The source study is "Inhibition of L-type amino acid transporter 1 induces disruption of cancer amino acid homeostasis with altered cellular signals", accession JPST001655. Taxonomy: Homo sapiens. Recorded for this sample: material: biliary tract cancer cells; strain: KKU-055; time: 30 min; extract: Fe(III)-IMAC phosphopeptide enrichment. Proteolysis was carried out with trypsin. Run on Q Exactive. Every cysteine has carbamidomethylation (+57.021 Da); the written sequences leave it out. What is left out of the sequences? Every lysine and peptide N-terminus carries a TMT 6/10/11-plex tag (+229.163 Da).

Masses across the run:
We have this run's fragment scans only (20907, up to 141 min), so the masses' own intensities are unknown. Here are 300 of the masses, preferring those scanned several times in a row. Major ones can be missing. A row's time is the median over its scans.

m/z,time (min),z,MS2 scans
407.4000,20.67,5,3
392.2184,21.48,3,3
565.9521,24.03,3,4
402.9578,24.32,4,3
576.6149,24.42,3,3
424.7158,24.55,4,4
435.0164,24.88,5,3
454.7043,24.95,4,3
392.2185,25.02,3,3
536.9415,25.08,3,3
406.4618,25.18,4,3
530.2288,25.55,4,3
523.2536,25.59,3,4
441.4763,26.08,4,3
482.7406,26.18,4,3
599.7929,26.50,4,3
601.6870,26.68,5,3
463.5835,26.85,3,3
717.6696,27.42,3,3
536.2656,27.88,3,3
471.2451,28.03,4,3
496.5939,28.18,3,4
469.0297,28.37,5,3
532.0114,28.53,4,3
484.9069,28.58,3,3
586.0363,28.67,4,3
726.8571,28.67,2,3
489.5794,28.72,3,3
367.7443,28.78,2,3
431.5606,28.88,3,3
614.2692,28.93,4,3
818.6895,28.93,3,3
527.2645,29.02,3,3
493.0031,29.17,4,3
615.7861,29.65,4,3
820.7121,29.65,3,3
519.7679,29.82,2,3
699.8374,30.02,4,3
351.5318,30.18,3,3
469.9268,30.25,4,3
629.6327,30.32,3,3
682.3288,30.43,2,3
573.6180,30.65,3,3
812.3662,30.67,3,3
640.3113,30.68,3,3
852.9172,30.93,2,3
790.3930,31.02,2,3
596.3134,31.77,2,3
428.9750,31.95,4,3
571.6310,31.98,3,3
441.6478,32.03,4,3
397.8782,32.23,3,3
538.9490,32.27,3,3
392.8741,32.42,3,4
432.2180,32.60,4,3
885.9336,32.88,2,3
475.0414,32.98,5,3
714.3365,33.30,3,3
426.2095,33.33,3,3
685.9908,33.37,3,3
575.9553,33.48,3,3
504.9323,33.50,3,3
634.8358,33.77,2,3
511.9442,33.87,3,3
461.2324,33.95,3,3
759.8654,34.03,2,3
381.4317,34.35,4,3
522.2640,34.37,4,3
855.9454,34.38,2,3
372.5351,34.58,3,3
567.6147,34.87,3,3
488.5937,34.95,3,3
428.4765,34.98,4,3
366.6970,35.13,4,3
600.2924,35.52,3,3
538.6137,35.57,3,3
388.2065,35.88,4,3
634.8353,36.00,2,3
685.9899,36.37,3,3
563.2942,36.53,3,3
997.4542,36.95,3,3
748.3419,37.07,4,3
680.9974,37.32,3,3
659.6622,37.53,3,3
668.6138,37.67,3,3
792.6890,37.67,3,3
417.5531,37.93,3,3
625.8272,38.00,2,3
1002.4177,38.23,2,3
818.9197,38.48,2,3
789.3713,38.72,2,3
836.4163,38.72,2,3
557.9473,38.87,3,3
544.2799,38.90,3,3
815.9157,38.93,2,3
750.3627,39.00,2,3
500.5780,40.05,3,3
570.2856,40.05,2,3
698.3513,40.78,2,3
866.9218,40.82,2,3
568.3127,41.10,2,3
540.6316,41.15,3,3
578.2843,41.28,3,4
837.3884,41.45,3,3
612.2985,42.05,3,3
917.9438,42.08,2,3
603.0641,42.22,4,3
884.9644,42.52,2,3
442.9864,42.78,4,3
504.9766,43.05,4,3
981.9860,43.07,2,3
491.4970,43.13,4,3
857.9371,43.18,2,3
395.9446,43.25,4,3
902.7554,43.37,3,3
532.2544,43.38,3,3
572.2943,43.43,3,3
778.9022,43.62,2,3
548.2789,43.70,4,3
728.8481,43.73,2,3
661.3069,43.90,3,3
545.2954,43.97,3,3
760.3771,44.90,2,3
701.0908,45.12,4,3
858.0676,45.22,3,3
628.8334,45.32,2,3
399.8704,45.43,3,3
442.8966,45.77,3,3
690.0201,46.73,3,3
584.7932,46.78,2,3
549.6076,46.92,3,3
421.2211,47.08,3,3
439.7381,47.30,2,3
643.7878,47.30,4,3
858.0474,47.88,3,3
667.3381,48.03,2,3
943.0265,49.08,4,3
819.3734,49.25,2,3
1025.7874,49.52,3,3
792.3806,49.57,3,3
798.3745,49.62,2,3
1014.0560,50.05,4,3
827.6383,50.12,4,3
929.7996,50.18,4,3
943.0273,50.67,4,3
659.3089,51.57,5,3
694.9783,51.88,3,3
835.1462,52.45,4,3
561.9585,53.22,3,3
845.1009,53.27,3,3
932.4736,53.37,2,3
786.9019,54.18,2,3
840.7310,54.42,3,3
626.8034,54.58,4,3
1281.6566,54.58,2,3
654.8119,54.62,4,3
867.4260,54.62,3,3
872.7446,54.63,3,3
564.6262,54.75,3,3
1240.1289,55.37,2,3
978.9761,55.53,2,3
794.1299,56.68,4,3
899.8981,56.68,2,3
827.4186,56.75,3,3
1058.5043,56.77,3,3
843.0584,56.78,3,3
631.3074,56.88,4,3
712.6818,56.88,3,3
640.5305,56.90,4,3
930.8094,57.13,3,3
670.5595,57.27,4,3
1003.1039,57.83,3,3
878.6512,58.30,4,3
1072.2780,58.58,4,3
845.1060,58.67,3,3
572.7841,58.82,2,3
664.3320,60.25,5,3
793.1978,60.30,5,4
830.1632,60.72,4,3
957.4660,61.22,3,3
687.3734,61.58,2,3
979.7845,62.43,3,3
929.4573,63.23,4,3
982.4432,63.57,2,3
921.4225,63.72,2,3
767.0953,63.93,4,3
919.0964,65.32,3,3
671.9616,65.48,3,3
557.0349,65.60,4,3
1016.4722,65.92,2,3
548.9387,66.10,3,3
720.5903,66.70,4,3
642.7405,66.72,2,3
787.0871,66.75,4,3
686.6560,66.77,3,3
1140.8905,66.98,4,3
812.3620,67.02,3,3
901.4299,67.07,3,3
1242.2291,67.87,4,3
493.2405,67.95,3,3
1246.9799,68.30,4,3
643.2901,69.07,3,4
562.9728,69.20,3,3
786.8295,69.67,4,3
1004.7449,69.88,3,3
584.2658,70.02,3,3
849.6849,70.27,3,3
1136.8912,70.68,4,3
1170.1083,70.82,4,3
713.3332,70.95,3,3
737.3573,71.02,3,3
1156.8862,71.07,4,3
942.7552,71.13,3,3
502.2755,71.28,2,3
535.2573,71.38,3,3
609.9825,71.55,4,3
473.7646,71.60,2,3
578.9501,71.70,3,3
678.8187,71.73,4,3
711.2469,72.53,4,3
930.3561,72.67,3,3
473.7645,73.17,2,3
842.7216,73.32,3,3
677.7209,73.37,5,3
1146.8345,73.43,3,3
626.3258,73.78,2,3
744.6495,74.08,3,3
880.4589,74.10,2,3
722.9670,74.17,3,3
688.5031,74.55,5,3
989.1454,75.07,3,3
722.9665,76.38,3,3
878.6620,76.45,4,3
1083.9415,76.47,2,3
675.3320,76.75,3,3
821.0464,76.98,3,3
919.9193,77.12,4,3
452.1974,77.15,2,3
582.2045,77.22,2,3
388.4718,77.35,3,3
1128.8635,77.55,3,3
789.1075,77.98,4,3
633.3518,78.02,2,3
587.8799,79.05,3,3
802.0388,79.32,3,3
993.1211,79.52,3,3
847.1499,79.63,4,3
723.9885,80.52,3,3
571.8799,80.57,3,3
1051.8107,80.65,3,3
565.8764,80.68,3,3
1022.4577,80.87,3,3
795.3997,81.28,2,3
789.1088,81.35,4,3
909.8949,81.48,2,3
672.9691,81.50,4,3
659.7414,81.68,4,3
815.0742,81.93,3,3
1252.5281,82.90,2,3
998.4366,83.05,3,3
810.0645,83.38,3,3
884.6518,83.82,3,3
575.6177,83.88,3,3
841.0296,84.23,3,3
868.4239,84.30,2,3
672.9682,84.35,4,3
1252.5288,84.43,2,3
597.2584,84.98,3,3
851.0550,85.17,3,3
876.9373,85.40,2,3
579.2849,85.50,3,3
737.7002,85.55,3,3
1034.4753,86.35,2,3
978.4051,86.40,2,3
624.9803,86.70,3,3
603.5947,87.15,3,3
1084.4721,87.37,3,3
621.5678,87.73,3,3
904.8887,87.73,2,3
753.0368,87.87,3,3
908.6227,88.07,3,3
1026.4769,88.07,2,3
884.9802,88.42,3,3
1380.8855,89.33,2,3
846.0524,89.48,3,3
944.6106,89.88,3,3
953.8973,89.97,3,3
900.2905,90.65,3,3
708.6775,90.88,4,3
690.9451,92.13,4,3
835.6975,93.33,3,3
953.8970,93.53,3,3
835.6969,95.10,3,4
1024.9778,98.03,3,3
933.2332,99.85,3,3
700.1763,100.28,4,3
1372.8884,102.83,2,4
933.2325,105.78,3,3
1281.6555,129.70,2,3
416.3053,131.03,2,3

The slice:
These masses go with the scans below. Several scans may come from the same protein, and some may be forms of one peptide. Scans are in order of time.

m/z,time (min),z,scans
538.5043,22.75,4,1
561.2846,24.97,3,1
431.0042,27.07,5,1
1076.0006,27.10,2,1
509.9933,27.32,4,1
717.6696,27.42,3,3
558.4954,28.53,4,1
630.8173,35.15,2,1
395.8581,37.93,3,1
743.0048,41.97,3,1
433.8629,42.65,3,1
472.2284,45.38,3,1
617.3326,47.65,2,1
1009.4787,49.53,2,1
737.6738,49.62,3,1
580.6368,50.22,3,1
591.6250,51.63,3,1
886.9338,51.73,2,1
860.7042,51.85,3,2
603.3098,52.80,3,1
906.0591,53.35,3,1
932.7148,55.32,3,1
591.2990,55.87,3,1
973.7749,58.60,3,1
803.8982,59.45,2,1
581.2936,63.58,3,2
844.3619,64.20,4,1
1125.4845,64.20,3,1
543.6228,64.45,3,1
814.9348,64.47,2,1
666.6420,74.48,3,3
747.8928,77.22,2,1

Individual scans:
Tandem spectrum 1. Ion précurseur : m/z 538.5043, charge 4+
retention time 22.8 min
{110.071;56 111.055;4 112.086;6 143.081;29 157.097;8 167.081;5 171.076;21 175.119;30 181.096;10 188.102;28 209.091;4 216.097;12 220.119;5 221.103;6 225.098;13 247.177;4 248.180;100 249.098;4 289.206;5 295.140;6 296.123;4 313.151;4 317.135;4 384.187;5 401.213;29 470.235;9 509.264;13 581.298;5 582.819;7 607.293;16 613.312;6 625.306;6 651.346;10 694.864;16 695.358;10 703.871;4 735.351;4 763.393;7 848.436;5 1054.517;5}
Assigned peaks: imm. H (110.071), y1 (175.119), y3 (401.213), y5-H3PO4 (607.293), y4-H3PO4 (470.235), PSQ-H2O internal (295.140), imm. R-NH3 (112.086), y7-H3PO4 (848.436), y3-NH3 (384.187), y6-H3PO4 (735.351), PSQ internal (313.151)
Top candidate: NTPSQHSHSIQHS[+79.9663]PER (confidence 90%)
From: Bcl-2-associated transcription factor 1 (BCLAF1, Q9NYF8)

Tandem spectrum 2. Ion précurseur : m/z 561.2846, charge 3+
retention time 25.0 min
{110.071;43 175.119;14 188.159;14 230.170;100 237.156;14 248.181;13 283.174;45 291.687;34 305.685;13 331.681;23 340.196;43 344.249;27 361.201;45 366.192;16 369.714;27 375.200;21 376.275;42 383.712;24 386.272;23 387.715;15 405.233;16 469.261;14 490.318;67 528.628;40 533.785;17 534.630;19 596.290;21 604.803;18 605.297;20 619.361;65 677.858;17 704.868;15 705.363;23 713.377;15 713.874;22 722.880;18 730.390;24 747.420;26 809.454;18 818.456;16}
Assigned peaks: tag ion (230.170), y2 (490.318), y3 (619.361), b4-H3PO4^2 (340.196), imm. H (110.071), y1 (376.275), p-H3PO4^3 (528.628), y4 (747.420), b5-H3PO4^2 (383.712), y4-NH3 (730.390), b1 (386.272), b9-H3PO4^2 (604.803), y5 (818.456), b2^2 (237.156), b3^2 (305.685)
Top candidate: RSHS[+79.9663]SAQENK (confidence 90%); else RSHSS[+79.9663]AQENK (confidence 5%)
From: Dual specificity protein kinase CLK1 (CLK1, P49759)

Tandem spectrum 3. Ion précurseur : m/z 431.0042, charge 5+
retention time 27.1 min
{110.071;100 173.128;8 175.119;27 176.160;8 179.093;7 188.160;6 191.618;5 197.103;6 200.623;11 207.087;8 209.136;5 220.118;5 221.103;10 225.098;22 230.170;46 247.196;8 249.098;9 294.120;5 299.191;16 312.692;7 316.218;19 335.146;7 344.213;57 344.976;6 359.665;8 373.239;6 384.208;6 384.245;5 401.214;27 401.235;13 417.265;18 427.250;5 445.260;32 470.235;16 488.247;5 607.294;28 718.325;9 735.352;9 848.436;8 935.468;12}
Assigned peaks: imm. H (110.071), b1 (344.213), tag ion (230.170), b2 (445.260), y5-H3PO4 (607.294), y1 (175.119), y3 (401.214), HS internal (225.098), a1 (316.218), a2 (417.265), y4-H3PO4 (470.235), y8-H3PO4 (935.468), y6-H3PO4 (735.352), HS-H2O internal (207.087), y7-H3PO4 (848.436), HS-CO internal (197.103), b2-H2O (427.250)
Top candidate: NTPSQHSHSIQHS[+79.9663]PER (confidence 99%)
From: Bcl-2-associated transcription factor 1 (BCLAF1, Q9NYF8)

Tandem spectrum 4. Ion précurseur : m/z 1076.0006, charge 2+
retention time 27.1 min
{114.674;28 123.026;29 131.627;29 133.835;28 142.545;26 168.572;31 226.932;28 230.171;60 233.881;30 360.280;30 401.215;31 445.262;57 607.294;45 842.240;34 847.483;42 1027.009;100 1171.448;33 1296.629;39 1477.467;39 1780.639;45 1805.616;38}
Assigned peaks: p-H3PO4^2 (1027.009), tag ion (230.171), b2 (445.262), y5-H3PO4 (607.294), y11-H3PO4 (1296.629), y3 (401.215)
Top candidate: NTPSQHSHSIQHS[+79.9663]PER (confidence 50%); else NTPS[+79.9663]QHSHSIQHSPER (confidence 15%); else NTPSQHS[+79.9663]HSIQHSPER (confidence 15%); else NTPSQHSHS[+79.9663]IQHSPER (confidence 10%)
From: Bcl-2-associated transcription factor 1 (BCLAF1, Q9NYF8)

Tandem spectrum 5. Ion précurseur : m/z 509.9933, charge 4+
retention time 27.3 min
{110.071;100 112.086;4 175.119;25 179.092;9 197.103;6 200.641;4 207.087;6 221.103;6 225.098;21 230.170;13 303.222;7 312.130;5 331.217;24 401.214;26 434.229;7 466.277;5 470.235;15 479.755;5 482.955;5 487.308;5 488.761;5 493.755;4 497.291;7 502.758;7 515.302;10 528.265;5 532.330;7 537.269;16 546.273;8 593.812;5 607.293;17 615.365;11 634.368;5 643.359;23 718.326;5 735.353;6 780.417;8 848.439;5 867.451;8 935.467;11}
Relative to scan 3, this peptide measures about 114.04 Da lighter. The peaks in common include that scan's y1 and y3. Moved by the same mass: scan 3's b2 to 331.217 (b1 here).
Assigned peaks: imm. H (110.071), y3 (401.214), y1 (175.119), b1 (331.217), b4 (643.359), HS internal (225.098), y5-H3PO4 (607.293), b8-H2O^2 (537.269), y4-H3PO4 (470.235), tag ion (230.170), a4 (615.365), y8-H3PO4 (935.467), b3 (515.302), b8^2 (546.273), b5 (780.417), b6 (867.451), a1 (303.222), b3-H2O (497.291), b6^2 (434.229), b7^2 (502.758), HS-CO internal (197.103), HS-H2O internal (207.087), y6-H3PO4 (735.353), SHS internal (312.130), b9-H2O^2 (593.812), a3 (487.308), y7-H3PO4 (848.439), imm. R-NH3 (112.086), b7-H2O^2 (493.755)
Top candidate: TPSQHSHSIQHS[+79.9663]PER (confidence 99%)
From: Bcl-2-associated transcription factor 1 (BCLAF1, Q9NYF8)

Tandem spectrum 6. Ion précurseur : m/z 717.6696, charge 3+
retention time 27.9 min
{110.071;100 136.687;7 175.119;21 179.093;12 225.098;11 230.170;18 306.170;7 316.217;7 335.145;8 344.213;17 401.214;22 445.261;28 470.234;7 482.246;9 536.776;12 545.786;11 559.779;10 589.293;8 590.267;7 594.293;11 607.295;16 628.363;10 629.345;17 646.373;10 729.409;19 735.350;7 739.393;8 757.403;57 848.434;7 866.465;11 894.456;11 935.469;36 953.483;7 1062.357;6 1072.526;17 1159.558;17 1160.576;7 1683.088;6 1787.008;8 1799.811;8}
Same neutral mass as scan 3, in a different charge state. The peaks in common include that scan's b1, b2, y1 and y3.
Assigned peaks: imm. H (110.071), b5 (757.403), y8-H3PO4 (935.469), b2 (445.261), y3 (401.214), y1 (175.119), a5 (729.409), tag ion (230.170), b4 (629.345), y10-H3PO4 (1159.558), y9-H3PO4 (1072.526), b1 (344.213), y5-H3PO4 (607.295), b6 (894.456), a6 (866.465), b9-H2O^2 (594.293), HS internal (225.098), b8^2 (559.779), b7-H2O^2 (482.246), b5-H2O (739.393), y6-H3PO4 (735.350), y7-H3PO4 (848.434), a1 (316.217), y4-H3PO4 (470.234)
Top candidate: NTPSQHSHSIQHS[+79.9663]PER (confidence 99%)
From: Bcl-2-associated transcription factor 1 (BCLAF1, Q9NYF8)

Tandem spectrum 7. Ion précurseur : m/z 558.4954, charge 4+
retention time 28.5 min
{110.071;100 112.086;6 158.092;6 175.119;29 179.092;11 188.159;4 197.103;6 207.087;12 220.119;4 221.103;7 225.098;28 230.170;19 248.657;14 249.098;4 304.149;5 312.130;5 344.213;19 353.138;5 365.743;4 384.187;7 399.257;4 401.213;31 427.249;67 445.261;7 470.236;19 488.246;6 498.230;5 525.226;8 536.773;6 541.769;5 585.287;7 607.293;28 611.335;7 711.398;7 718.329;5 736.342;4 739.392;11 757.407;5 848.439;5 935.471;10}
Compared with scan 6, the neutral mass is about 79.97 Da heavier. Recurring here: that scan's b1, y1 and y3. Shifted by that mass: that scan's b2 to 525.226.
Assigned peaks: imm. H (110.071), b2-H3PO4 (427.249), y3 (401.213), y1 (175.119), y5-H3PO4 (607.293), HS internal (225.098), y4-H3PO4 (470.236), tag ion (230.170), b1 (344.213), HS-H2O internal (207.087), b5-H3PO4 (739.392), y8-H3PO4 (935.471), b2 (525.226), b4-H3PO4 (611.335), y3-NH3 (384.187), y1-NH3 (158.092), imm. R-NH3 (112.086), HS-CO internal (197.103), y7-H3PO4 (848.439), y5-H3PO4^2 (304.149), y5^2 (353.138), SHS internal (312.130)
Top candidate: NT[+79.9663]PSQHSHSIQHS[+79.9663]PER (confidence 65%); else NTPSQHS[+79.9663]HSIQHS[+79.9663]PER (confidence 20%); else NTPS[+79.9663]QHSHSIQHS[+79.9663]PER (confidence 10%)
From: Bcl-2-associated transcription factor 1 (BCLAF1, Q9NYF8)

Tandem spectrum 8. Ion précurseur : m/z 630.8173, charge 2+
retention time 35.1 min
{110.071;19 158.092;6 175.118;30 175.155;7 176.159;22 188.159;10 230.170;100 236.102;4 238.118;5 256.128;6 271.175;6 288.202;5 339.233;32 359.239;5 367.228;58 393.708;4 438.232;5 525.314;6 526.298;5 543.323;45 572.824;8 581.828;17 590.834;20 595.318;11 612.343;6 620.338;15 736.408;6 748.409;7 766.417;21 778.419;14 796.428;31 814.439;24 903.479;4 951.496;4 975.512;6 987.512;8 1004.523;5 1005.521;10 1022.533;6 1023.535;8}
Assigned peaks: tag ion (230.170), b1 (367.228), y5 (543.323), a1 (339.233), y8-H3PO4 (796.428), y1 (175.118), imm. H (110.071), p-H3PO4^2 (581.828), b4-H3PO4 (620.338), PSA internal (256.128), y1-NH3 (158.092), y5-H2O (525.314), y2-NH3 (271.175), y6-H3PO4 (612.343), PSA-H2O internal (238.118), y5-NH3 (526.298), y3 (359.239), y2 (288.202), b7-H3PO4^2 (438.232)
Top candidate: HPSS[+79.9663]PSALR (confidence 98%)
From: Vinexin (SORBS3, O60504)

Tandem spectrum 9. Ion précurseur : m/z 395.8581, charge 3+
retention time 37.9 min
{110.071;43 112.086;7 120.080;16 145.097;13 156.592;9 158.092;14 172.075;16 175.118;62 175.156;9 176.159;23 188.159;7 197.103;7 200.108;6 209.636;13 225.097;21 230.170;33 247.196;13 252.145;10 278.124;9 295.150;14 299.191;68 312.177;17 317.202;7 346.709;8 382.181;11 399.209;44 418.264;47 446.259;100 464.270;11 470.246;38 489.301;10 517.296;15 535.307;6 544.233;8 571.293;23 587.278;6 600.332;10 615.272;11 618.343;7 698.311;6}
Assigned peaks: b2-H3PO4 (446.259), y1 (175.118), y3 (399.209), imm. H (110.071), y4 (470.246), tag ion (230.170), y5 (571.293), SH internal (225.097), y2 (312.177), imm. F (120.080), b3-H3PO4 (517.296), y1-NH3 (158.092), y2-NH3 (295.150), y3-NH3 (382.181), b3 (615.272), y2^2 (156.592), b2 (544.233), SH-CO internal (197.103), b4-H3PO4 (618.343), imm. R-NH3 (112.086), b4-H2O (698.311), a3 (587.278), y3^2 (200.108)
Top candidate: S[+79.9663]FATASHR (confidence 98%)
From: Bcl-2-associated transcription factor 1 (BCLAF1, Q9NYF8)

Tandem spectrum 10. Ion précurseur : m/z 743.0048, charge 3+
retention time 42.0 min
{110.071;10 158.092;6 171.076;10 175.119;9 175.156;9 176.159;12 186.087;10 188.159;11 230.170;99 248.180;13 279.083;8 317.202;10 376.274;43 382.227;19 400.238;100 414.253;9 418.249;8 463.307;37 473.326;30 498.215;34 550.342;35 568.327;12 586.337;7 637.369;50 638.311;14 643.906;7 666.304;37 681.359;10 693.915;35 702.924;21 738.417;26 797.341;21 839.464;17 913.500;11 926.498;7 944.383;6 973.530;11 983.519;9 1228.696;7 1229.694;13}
Assigned peaks: b2-H3PO4 (400.238), tag ion (230.170), y4 (637.369), y1 (376.274), b4 (666.304), y2 (463.307), y3 (550.342), b2 (498.215), y5 (738.417), b5 (797.341), y6 (839.464), a4 (638.311), b4-H3PO4 (568.327), GQ internal (186.087), b1 (317.202), y8 (983.519), MM[+15.9949] internal (279.083), y7 (926.498), b6 (944.383), GQ-CO internal (158.092)
Top candidate: ST[+79.9663]PAMM[+15.9949]NGQGSTTSSSK as its M+1 isotope (confidence 85%); else S[+79.9663]TPAMM[+15.9949]N[+0.9840]GQGSTTSSSK (confidence 10%)
From: Zinc finger protein AEBP2 (AEBP2, Q6ZN18)

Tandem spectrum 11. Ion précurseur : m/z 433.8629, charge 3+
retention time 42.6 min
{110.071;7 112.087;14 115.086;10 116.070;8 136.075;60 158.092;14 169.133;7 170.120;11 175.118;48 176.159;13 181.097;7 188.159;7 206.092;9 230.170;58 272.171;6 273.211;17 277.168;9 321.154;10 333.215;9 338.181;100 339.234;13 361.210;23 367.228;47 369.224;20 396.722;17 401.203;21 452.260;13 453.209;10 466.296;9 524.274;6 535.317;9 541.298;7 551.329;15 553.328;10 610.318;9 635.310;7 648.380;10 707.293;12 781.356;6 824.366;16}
Assigned peaks: y2 (338.181), imm. Y (136.075), tag ion (230.170), y1 (175.118), b1 (361.210), p-H3PO4^3 (401.203), y1-NH3 (158.092), imm. R-NH3 (112.087), y2-NH3 (321.154), y3 (453.209), a1 (333.215), b2 (524.274)
Top candidate: MYS[+79.9663]RDYR (confidence 80%)
From: Bcl-2-associated transcription factor 1 (BCLAF1, Q9NYF8), if the peptide is right

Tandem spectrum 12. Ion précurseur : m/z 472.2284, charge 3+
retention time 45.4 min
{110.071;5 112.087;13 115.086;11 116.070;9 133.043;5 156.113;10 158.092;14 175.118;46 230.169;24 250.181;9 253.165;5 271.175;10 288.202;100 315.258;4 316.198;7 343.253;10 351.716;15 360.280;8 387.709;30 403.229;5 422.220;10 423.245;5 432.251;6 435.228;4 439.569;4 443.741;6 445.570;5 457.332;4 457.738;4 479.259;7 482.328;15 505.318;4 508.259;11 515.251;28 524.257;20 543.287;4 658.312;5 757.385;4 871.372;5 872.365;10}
Assigned peaks: y2 (288.202), y1 (175.118), b4^2 (387.709), b7-H3PO4^2 (515.251), tag ion (230.169), b2-NH3 (482.328), y1-NH3 (158.092), imm. R-NH3 (112.087), b1 (343.253), b5-H3PO4^2 (422.220), y2-NH3 (271.175), b2^2 (250.181), imm. C(cam) (133.043), y6-H3PO4 (658.312), y3 (403.229), y5-H3PO4 (543.287), b6-H3PO4^2 (457.738), b4-NH3 (757.385), p-H3PO4^3 (439.569), a1 (315.258)
Top candidate: LRCDS[+79.9663]ADLR (confidence 99%)
From: Bcl-2-associated transcription factor 1 (BCLAF1, Q9NYF8)

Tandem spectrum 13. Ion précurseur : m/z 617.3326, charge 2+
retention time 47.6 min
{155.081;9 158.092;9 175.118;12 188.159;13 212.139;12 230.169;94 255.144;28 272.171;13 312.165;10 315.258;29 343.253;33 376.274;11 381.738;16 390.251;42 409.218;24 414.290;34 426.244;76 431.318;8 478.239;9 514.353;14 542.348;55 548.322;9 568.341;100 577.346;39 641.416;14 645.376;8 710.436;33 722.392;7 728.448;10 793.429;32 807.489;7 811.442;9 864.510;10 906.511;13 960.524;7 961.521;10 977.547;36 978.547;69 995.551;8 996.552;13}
Assigned peaks: p-H3PO4^2 (568.341), tag ion (230.169), y4 (426.244), b3 (542.348), b2 (414.290), b5-H3PO4 (710.436), b1 (343.253), y8-H3PO4 (793.429), a1 (315.258), y2-NH3 (255.144), y4-NH3 (409.218), a3 (514.353), b4 (641.416), y2 (272.171), y1 (175.118), y3-NH3 (312.165), b7-H3PO4 (864.510), y1-NH3 (158.092), PG internal (155.081), b6-H3PO4 (807.489), y7-H3PO4 (722.392)
Top candidate: IAQVS[+79.9663]PGPR (confidence 99%)
From: Inner centromere protein (INCENP, Q9NQS7)

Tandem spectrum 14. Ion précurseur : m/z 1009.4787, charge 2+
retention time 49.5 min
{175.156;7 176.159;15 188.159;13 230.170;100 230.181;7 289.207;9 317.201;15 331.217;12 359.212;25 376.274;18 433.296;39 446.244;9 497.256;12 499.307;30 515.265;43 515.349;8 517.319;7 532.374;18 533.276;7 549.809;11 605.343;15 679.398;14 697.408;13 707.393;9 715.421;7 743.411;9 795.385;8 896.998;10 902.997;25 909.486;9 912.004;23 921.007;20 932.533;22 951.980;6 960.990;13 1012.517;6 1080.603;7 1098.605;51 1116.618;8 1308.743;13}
Assigned peaks: tag ion (230.170), y2 (433.296), b3-H3PO4 (499.307), y1 (376.274), b1 (317.201), y4 (605.343), a1 (289.207)
Top candidate: SLS[+79.9663]PGAASSSSGDGDGK (confidence 35%); else SLSPGAAS[+79.9663]SSSGDGDGK (confidence 20%); else SLSPGAASS[+79.9663]SSGDGDGK (confidence 10%); else SLSPGAASSSS[+79.9663]GDGDGK (confidence 10%)
From: Zinc finger protein AEBP2 (AEBP2, Q6ZN18), if the peptide is right

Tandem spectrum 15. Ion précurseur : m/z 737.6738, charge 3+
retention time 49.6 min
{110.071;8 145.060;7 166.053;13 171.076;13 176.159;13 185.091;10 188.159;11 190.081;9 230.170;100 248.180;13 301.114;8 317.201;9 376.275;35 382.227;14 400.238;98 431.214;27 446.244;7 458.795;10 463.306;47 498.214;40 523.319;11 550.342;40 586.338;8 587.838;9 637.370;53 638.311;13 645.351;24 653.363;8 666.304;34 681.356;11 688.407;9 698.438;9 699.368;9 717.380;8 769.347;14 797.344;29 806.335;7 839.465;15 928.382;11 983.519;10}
Assigned peaks: tag ion (230.170), b2-H3PO4 (400.238), y4 (637.370), y2 (463.306), b2 (498.214), y3 (550.342), y1 (376.275), b4 (666.304), b5 (797.344), y6 (839.465), a5 (769.347), a4 (638.311), b6 (928.382), y8 (983.519), b5-H3PO4 (699.368), b1 (317.201), N[+0.9840]GQ internal (301.114), GS internal (145.060)
Top candidate: ST[+79.9663]PAMMN[+0.9840]GQGSTTSSSK (confidence 75%); else ST[+79.9663]PAMMNGQGSTTSSSK as its M+1 isotope (confidence 10%)
From: Zinc finger protein AEBP2 (AEBP2, Q6ZN18)

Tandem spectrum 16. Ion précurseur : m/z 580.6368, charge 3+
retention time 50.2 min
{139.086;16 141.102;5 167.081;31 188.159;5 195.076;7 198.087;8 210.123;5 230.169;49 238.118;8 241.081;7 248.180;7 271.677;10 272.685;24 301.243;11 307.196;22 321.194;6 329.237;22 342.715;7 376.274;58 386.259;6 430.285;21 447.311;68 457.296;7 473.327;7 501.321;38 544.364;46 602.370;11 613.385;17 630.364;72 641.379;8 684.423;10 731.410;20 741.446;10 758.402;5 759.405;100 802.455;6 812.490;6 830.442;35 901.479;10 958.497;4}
Assigned peaks: b5 (759.405), b4 (630.364), y2 (447.311), y1 (376.274), tag ion (230.169), y3 (544.364), b3 (501.321), b6 (830.442), y3^2 (272.685), y4-H3PO4^2 (307.196), b1 (329.237), b2 (430.285), a5 (731.410), y4-H3PO4 (613.385), a1 (301.243), a4 (602.370), b7 (901.479), y6-H3PO4 (741.446), y5-H3PO4 (684.423), a3 (473.327), y5-H3PO4^2 (342.715), b8 (958.497)
Top candidate: VTAEEAAGAS[+79.9663]PAK (confidence 99%)
From: MARCKS-related protein (MARCKSL1, P49006)

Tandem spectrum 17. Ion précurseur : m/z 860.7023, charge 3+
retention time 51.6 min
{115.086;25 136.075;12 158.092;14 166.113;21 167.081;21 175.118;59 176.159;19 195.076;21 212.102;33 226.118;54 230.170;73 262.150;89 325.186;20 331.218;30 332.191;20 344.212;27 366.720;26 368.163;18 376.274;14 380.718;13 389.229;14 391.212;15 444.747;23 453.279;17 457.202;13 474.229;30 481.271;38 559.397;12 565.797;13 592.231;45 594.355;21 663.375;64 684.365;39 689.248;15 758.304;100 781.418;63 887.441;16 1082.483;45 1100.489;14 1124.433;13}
Assigned peaks: y6-H3PO4 (758.304), tag ion (230.170), b4-H3PO4 (663.375), y1 (175.118), PQ internal (226.118), y4 (592.231), y9-H3PO4 (1082.483), b2 (481.271), b1 (344.212), b6-H3PO4^2 (444.747), b3 (594.355), b4-H3PO4^2 (332.191), PQV internal (325.186), a2 (453.279), y1-NH3 (158.092), b5-H3PO4^2 (380.718), b9-H3PO4^2 (565.797)
Top candidate: NHLS[+79.9663]PQQGGATPQVPS[+79.9663]PCCR (confidence 90%)
From: Sentrin-specific protease 3 (SENP3, Q9H4L4)

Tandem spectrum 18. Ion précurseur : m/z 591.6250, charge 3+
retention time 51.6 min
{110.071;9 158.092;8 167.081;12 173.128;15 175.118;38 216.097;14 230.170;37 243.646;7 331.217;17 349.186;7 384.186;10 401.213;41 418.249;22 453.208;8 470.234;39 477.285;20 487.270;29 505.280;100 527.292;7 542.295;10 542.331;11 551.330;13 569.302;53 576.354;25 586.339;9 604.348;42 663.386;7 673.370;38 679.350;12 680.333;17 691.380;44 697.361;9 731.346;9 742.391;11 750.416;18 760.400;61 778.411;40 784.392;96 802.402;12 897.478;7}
Assigned peaks: b3 (505.280), y7-H3PO4 (784.392), b6-H2O (760.400), y5-H3PO4 (569.302), b5 (691.380), b4 (604.348), y3 (401.213), b6 (778.411), y4-H3PO4 (470.234), y1 (175.118), b5-H2O (673.370), tag ion (230.170), b3-H2O (487.270), a4 (576.354), b2 (418.249), a3 (477.285), a6 (750.416), b1 (331.217), SQ internal (216.097), y3-NH3 (384.186), y6-H3PO4 (697.361), b4-H2O (586.339), y1-NH3 (158.092), y6-H3PO4^2 (349.186), y8-H3PO4 (897.478), a5 (663.386)
Top candidate: TSSVSSISQVS[+79.9663]PER (confidence 99%)
From: Phosphatidylinositol 4-kinase alpha (PI4KA, P42356)

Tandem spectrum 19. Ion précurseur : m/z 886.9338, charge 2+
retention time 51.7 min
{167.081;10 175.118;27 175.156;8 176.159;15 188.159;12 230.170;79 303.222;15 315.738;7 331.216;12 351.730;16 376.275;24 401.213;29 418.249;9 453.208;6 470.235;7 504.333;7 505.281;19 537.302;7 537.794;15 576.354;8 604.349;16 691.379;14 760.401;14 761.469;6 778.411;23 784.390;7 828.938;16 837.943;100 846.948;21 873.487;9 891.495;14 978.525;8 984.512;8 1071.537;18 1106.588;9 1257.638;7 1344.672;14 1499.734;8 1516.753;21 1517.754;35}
Same neutral mass as scan 18, in a different charge state and at about the same time. Shared peaks include scan 18's b1, b2, b3, b4, b5, b6, y1 and y3.
Assigned peaks: p-H3PO4^2 (837.943), tag ion (230.170), y3 (401.213), y1 (175.118), b6 (778.411), b3 (505.281), y10-H3PO4 (1071.537), b4 (604.349), a1 (303.222), y13-H3PO4 (1344.672), b7 (891.495), b6-H2O (760.401), b5 (691.379), b1 (331.216), b7-H2O (873.487), b9 (1106.588), b2 (418.249), b8 (978.525), a4 (576.354), y9-H3PO4 (984.512), y7-H3PO4 (784.390), y12-H3PO4 (1257.638), y4-H3PO4 (470.235)
Top candidate: TSSVSSISQVS[+79.9663]PER (confidence 99%)
From: Phosphatidylinositol 4-kinase alpha (PI4KA, P42356)

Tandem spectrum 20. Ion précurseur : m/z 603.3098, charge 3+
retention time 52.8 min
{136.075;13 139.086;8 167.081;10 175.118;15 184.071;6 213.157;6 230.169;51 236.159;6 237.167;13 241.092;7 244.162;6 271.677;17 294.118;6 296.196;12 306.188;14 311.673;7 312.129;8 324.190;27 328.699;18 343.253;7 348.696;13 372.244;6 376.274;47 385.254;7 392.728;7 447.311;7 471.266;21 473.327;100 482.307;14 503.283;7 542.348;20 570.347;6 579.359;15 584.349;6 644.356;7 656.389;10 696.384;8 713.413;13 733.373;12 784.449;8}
Assigned peaks: tag ion (230.169), y4 (471.266), y1 (175.118), b5 (644.356), y5 (584.349), b2 (372.244)
Top candidate: AASQGSDS[+79.9663]PLLPAQR as its M+1 isotope (confidence 45%); else AASQGS[+79.9663]DSPLLPAQR as its M+1 isotope (confidence 10%)
From: SH3 and PX domain-containing protein 2A (SH3PXD2A, Q5TCZ1), if the peptide is right

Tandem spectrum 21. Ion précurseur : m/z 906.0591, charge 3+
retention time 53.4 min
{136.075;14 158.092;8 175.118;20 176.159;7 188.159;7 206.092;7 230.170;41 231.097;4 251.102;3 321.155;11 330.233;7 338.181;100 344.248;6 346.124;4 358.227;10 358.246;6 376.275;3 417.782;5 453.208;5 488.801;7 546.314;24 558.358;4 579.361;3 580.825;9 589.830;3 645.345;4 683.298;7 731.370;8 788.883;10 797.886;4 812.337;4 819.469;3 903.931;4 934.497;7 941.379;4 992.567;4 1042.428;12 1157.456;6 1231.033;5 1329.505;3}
Assigned peaks: y2 (338.181), tag ion (230.170), b5^2 (546.314), y1 (175.118), imm. Y (136.075), y8 (1042.428), y2-NH3 (321.155), b1 (358.227), b10-H3PO4^2 (788.883), b6-H3PO4^2 (580.825), b9-H3PO4^2 (731.370), y1-NH3 (158.092), b4^2 (488.801), a1 (330.233), y5 (683.298), y9 (1157.456), b2^2 (358.246), y3 (453.208), b7-H3PO4^2 (645.345), y6 (812.337), DTE internal (346.124), b12-H3PO4^2 (903.931), y7 (941.379), TE internal (231.097), y11 (1329.505)
Top candidate: QKFNDS[+79.9663]EGDDTEETEDYR (confidence 99%)
From: Bcl-2-associated transcription factor 1 (BCLAF1, Q9NYF8)

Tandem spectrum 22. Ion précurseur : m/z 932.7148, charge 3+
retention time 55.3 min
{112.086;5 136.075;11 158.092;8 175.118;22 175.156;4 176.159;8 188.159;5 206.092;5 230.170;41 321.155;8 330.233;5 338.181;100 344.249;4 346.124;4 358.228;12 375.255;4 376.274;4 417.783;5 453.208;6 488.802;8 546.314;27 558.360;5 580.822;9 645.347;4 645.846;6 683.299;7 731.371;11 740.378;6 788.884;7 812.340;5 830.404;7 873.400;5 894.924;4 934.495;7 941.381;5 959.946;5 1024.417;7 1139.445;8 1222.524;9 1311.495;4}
Against scan 21, the neutral mass is about 79.97 Da heavier. Shared peaks include that scan's b4^2, b5^2, y1, y2, y3, y5, y6 and y7.
Assigned peaks: y2 (338.181), tag ion (230.170), b5^2 (546.314), y1 (175.118), b1 (358.228), b9-H3PO4^2 (731.371), imm. Y (136.075), b6-H3PO4^2 (580.822), y9-H3PO4 (1139.445), y1-NH3 (158.092), b4^2 (488.802), y2-NH3 (321.155), b10-H3PO4^2 (788.884), y8-H3PO4 (1024.417), y5 (683.299), b7-H3PO4^2+i (645.846), y3 (453.208), a1 (330.233), y6 (812.340), y7 (941.381), imm. R-NH3 (112.086), b7-H3PO4^2 (645.347), TED internal (346.124)
Top candidate: QKFNDS[+79.9663]EGDDT[+79.9663]EETEDYR (confidence 99%)
From: Bcl-2-associated transcription factor 1 (BCLAF1, Q9NYF8)

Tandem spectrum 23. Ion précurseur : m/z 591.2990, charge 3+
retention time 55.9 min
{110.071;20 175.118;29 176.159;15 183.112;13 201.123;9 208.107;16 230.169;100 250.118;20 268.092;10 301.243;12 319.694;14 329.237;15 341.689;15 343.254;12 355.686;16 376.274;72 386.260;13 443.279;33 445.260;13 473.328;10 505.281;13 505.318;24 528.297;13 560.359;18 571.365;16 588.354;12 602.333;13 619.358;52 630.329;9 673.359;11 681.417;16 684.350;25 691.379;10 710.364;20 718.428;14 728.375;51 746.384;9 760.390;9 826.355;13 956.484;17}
Assigned peaks: tag ion (230.169), y1 (376.274), y3 (619.358), b6-H3PO4 (728.375), b3 (443.279), y2 (505.318), b8-H3PO4 (956.484), b1 (329.237), y4 (718.428), b6 (826.355), y3-NH3 (602.333), b2 (386.260), a1 (301.243)
Top candidate: VGGTS[+79.9663]DVEVNEK (confidence 65%); else VGGT[+79.9663]SDVEVNEK (confidence 35%)
From: 60 kDa heat shock protein, mitochondrial (HSPD1, P10809)

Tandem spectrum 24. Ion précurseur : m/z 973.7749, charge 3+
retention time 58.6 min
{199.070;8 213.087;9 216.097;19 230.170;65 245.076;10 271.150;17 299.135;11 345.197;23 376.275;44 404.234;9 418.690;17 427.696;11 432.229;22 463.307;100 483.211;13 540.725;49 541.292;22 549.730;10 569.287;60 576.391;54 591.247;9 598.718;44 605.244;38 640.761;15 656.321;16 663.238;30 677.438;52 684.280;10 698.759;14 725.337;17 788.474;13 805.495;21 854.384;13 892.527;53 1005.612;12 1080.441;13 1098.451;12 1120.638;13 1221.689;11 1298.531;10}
Assigned peaks: y2 (463.307), tag ion (230.170), b3 (569.287), y3 (576.391), y6 (892.527), y4 (677.438), b8^2 (598.718), y1 (376.275), b9^2 (663.238), b1 (345.197), b2 (432.229), a3 (541.292), y5 (805.495), SQ internal (216.097), b5-H3PO4 (725.337), b4 (656.321), b10^2 (698.759), y8 (1120.638), b6-H3PO4 (854.384), y5-NH3 (788.474), y7 (1005.612), b8-H3PO4 (1098.451), y9 (1221.689), b6-H3PO4^2 (427.696), b10-H3PO4 (1298.531), ED internal (245.076), b8-H3PO4^2 (549.730), a2 (404.234)
Top candidate: DSHSS[+79.9663]EEDEASSQTDLSQTISK (confidence 95%)
From: Torsin-1A-interacting protein 1 (TOR1AIP1, Q5JTV8)

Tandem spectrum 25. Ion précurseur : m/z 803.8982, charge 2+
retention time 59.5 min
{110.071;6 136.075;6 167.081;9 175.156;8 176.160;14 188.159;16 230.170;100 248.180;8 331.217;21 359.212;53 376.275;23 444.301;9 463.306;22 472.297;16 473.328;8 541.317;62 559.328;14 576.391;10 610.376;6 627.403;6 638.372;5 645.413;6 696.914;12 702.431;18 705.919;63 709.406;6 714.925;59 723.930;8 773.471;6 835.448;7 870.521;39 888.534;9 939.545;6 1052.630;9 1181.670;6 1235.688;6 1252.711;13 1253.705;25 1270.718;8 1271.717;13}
Assigned peaks: tag ion (230.170), b3-H3PO4 (541.317), b1 (359.212), y7-H3PO4 (870.521), y1 (376.275), y2 (463.306), a1 (331.217), y5-H3PO4 (702.431), b2 (472.297), y3 (576.391), a2 (444.301), y6-H3PO4 (773.471), y4-H3PO4 (645.413), b5-H3PO4 (709.406), b4-H3PO4 (638.372)
Top candidate: ELS[+79.9663]PAGS[+79.9663]ISK (confidence 99%)
From: Poly(A)-specific ribonuclease PARN (PARN, O95453)

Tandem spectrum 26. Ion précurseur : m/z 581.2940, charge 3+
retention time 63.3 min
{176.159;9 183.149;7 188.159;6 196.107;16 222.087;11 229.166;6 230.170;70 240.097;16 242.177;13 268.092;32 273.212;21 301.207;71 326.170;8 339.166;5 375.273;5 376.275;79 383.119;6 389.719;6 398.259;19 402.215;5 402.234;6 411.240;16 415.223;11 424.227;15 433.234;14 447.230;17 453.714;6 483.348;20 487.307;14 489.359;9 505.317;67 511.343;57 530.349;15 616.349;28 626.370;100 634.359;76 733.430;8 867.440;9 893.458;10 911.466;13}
Assigned peaks: b4 (626.370), y1 (376.275), y3 (634.359), b1 (301.207), tag ion (230.170), y2 (505.317), b3 (511.343), y3-H2O (616.349), a1 (273.212), a3 (483.348), b2 (398.259), y2-H2O (487.307), b7-H3PO4 (911.466), y4 (733.430), PID internal (326.170)
Top candidate: APIDTS[+79.9663]DVEEK (confidence 60%); else APIDT[+79.9663]SDVEEK (confidence 35%)
From: Exosome complex component RRP45 (EXOSC9, Q06265)

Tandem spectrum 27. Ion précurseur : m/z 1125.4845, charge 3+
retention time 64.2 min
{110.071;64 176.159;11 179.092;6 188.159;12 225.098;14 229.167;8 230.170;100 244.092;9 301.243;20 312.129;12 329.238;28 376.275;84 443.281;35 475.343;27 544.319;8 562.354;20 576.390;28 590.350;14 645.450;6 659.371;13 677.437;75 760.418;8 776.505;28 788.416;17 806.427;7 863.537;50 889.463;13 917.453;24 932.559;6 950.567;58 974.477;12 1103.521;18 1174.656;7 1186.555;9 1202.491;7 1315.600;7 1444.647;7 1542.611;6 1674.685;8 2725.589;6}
Assigned peaks: tag ion (230.170), y1 (376.275), y4 (677.437), imm. H (110.071), y7 (950.567), y6 (863.537), b2 (443.281), y3 (576.390), y5 (776.505), b1 (329.238), y2 (475.343), b6-H3PO4 (917.453), a3 (562.354), a1 (301.243), b8-H3PO4 (1103.521), b5-H3PO4 (788.416), SH internal (225.098), b3 (590.350), b4-H3PO4 (659.371), b7-H3PO4 (974.477), SSH internal (312.129), DQ internal (244.092), y8^2 (544.319), y9 (1174.656), y7-H2O (932.559), b11-H3PO4 (1542.611)
Top candidate: VNFS[+79.9663]EEGET[+79.9663]EEDDQDSSHSSVTTVK (confidence 55%); else VNFS[+79.9663]EEGETEEDDQDS[+79.9663]SHSSVTTVK (confidence 45%)
From: Torsin-1A-interacting protein 1 (TOR1AIP1, Q5JTV8)

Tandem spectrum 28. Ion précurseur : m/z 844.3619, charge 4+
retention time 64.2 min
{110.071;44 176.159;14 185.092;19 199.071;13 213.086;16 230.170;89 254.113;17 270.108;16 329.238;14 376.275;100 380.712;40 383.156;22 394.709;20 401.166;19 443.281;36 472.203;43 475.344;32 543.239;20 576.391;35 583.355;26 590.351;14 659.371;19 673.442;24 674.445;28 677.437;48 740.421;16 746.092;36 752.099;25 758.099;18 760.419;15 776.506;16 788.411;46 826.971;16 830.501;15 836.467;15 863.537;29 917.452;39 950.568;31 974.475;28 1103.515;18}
Assigned peaks: y1 (376.275), tag ion (230.170), y4 (677.437), b5-H3PO4 (788.411), imm. H (110.071), b6-H3PO4 (917.452), b2 (443.281), y3 (576.391), y2 (475.344), y7 (950.568), y6 (863.537), b7-H3PO4 (974.475), b4-H3PO4 (659.371), b8-H3PO4 (1103.515), y5 (776.506), b1 (329.238), b3 (590.351)
Top candidate: VNFS[+79.9663]EEGETEEDDQDS[+79.9663]SHSSVTTVK (confidence 45%); else VNFS[+79.9663]EEGETEEDDQDSS[+79.9663]HSSVTTVK (confidence 30%); else VNFS[+79.9663]EEGET[+79.9663]EEDDQDSSHSSVTTVK (confidence 20%)
From: Torsin-1A-interacting protein 1 (TOR1AIP1, Q5JTV8)

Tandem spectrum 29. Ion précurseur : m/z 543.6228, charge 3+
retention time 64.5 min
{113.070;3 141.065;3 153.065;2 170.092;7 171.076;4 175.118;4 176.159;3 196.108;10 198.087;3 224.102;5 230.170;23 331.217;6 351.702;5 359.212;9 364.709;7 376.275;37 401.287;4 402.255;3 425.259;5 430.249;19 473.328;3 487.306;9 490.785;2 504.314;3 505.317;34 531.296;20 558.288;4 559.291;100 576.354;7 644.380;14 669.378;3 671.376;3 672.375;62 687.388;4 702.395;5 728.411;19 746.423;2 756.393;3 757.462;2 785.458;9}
Assigned peaks: b3 (559.291), b4 (672.375), y1 (376.275), y2 (505.317), tag ion (230.170), a3 (531.296), b2 (430.249), a4 (644.380), b5 (785.458), y2-H2O (487.306), b1 (359.212), y3 (576.354), a1 (331.217), a2 (402.255), a5 (757.462), y5-H3PO4 (746.423)
Top candidate: EAELLTS[+79.9663]AEK (confidence 50%); else EAELLT[+79.9663]SAEK (confidence 45%)
From: Mitotic checkpoint serine/threonine-protein kinase BUB1 beta (BUB1B, O60566)

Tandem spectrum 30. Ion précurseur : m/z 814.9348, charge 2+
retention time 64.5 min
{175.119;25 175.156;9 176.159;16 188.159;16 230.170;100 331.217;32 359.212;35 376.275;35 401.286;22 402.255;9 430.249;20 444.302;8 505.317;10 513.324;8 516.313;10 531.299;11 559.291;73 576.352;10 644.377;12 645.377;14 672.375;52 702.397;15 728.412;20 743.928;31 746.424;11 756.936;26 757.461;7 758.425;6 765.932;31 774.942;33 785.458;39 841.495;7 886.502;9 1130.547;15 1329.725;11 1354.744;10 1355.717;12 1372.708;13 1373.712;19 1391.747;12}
Assigned peaks: tag ion (230.170), b3 (559.291), b4 (672.375), b5 (785.458), y1 (376.275), b1 (359.212), a1 (331.217), b2 (430.249), y4-H3PO4 (645.377), a4 (644.377), y5-H3PO4 (746.424), a3 (531.299), y3 (576.352), y2 (505.317), b6 (886.502), a2 (402.255), a5 (757.461)
Top candidate: EAELLTS[+79.9663]AEK (confidence 99%)
From: Mitotic checkpoint serine/threonine-protein kinase BUB1 beta (BUB1B, O60566)

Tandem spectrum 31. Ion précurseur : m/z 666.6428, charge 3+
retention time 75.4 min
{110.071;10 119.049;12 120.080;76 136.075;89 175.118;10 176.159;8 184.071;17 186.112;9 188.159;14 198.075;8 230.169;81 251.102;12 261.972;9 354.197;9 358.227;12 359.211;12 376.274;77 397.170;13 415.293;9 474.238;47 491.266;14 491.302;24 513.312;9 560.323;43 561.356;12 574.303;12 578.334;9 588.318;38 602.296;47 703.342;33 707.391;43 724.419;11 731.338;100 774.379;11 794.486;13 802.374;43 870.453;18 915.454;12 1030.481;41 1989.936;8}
Assigned peaks: b4 (731.338), imm. Y (136.075), tag ion (230.169), y1 (376.274), imm. F (120.080), b3 (602.296), b2 (474.238), y4-H3PO4 (707.391), y3-H3PO4 (560.323), b5 (802.374), b7 (1030.481), a4 (703.342), y2 (491.302), y5-H3PO4 (870.453), b1 (359.211), a3 (574.303), b6 (915.454), a5 (774.379), y4-H3PO4^2 (354.197)
Top candidate: EDQEALDYFS[+79.9663]DK (confidence 99%)
From: Bcl-2-associated transcription factor 1 (BCLAF1, Q9NYF8)

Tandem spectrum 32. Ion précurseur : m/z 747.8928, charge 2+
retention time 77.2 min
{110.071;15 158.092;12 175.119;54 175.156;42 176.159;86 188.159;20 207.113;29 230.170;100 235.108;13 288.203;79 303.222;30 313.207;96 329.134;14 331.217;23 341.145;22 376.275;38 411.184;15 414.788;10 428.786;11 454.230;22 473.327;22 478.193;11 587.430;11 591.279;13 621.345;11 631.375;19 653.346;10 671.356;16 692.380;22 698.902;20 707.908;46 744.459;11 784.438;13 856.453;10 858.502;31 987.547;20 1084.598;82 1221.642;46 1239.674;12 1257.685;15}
Assigned peaks: tag ion (230.170), y9 (1084.598), y2 (288.203), y1 (175.119), y7 (858.502), PEN internal (341.145), PENL internal (454.230), y8 (987.547), p-H3PO4^2 (698.902), y5 (631.375), b1 (411.184), y1-NH3 (158.092), y6 (744.459), b4-H3PO4 (653.346)
Top candidate: T[+79.9663]PENLITEIR (confidence 99%)
From: HAUS augmin-like complex subunit 6 (HAUS6, Q7Z4H7)

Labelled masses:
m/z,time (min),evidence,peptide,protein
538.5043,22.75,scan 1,NTPSQHSHSIQHS[+79.9663]PER,BCLAF1
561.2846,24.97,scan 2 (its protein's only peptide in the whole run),RSHS[+79.9663]SAQENK (site uncertain),CLK1 (rests on one peptide)
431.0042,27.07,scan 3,NTPSQHSHSIQHS[+79.9663]PER,BCLAF1
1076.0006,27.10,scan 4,NTPSQHSHSIQHS[+79.9663]PER (site uncertain),BCLAF1
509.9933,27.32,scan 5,TPSQHSHSIQHS[+79.9663]PER,BCLAF1
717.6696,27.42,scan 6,NTPSQHSHSIQHS[+79.9663]PER,BCLAF1
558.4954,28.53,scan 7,NT[+79.9663]PSQHSHSIQHS[+79.9663]PER (site uncertain),BCLAF1
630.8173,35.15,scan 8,HPSS[+79.9663]PSALR,SORBS3
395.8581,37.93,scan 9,S[+79.9663]FATASHR,BCLAF1
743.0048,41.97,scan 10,ST[+79.9663]PAMM[+15.9949]NGQGSTTSSSK as its M+1 isotope (modification uncertain),AEBP2
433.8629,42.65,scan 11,MYS[+79.9663]RDYR (uncertain),"BCLAF1, if the peptide is right"
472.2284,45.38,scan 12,LRCDS[+79.9663]ADLR,BCLAF1
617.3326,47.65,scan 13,IAQVS[+79.9663]PGPR,INCENP
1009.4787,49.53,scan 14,SLS[+79.9663]PGAASSSSGDGDGK (only a guess),"AEBP2, if the peptide is right"
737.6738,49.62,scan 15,ST[+79.9663]PAMMN[+0.9840]GQGSTTSSSK (uncertain),AEBP2
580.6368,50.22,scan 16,VTAEEAAGAS[+79.9663]PAK,MARCKSL1
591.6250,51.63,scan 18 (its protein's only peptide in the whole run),TSSVSSISQVS[+79.9663]PER,PI4KA (rests on one peptide)
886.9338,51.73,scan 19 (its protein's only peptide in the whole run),TSSVSSISQVS[+79.9663]PER,PI4KA (rests on one peptide)
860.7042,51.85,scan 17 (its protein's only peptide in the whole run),NHLS[+79.9663]PQQGGATPQVPS[+79.9663]PCCR,SENP3 (rests on one peptide)
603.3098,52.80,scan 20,AASQGSDS[+79.9663]PLLPAQR as its M+1 isotope (only a guess),"SH3PXD2A, if the peptide is right"
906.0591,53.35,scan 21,QKFNDS[+79.9663]EGDDTEETEDYR,BCLAF1
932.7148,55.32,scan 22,QKFNDS[+79.9663]EGDDT[+79.9663]EETEDYR,BCLAF1
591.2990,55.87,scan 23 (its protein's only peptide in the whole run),VGGTS[+79.9663]DVEVNEK (site uncertain),HSPD1 (rests on one peptide)
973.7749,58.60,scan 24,DSHSS[+79.9663]EEDEASSQTDLSQTISK,TOR1AIP1
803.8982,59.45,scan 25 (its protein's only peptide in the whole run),ELS[+79.9663]PAGS[+79.9663]ISK,PARN (rests on one peptide)
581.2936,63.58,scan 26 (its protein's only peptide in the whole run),APIDTS[+79.9663]DVEEK (site uncertain),EXOSC9 (rests on one peptide)
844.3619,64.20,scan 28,VNFS[+79.9663]EEGETEEDDQDS[+79.9663]SHSSVTTVK (site uncertain),TOR1AIP1
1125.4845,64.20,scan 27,VNFS[+79.9663]EEGET[+79.9663]EEDDQDSSHSSVTTVK (site uncertain),TOR1AIP1
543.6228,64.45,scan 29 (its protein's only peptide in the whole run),EAELLTS[+79.9663]AEK (site uncertain),BUB1B (rests on one peptide)
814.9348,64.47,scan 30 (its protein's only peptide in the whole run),EAELLTS[+79.9663]AEK,BUB1B (rests on one peptide)
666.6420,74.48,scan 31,EDQEALDYFS[+79.9663]DK,BCLAF1
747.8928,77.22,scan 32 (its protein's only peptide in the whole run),T[+79.9663]PENLITEIR,HAUS6 (rests on one peptide)

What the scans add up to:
- Scans 1, 3, 4, 5, 6, 7, 9, 12, 21, 22 and 31: 6 peptides of Bcl-2-associated transcription factor 1 (BCLAF1, Q9NYF8). These scans cover residues 256-271, 376-387, 392-409, 422-429 and 686-694 of its 920 residues. Scan 11 may belong here too.
- Scans 24, 27 and 28: 2 peptides of Torsin-1A-interacting protein 1 (TOR1AIP1, Q5JTV8). These scans cover residues 153-174 and 212-236 of its 583 residues.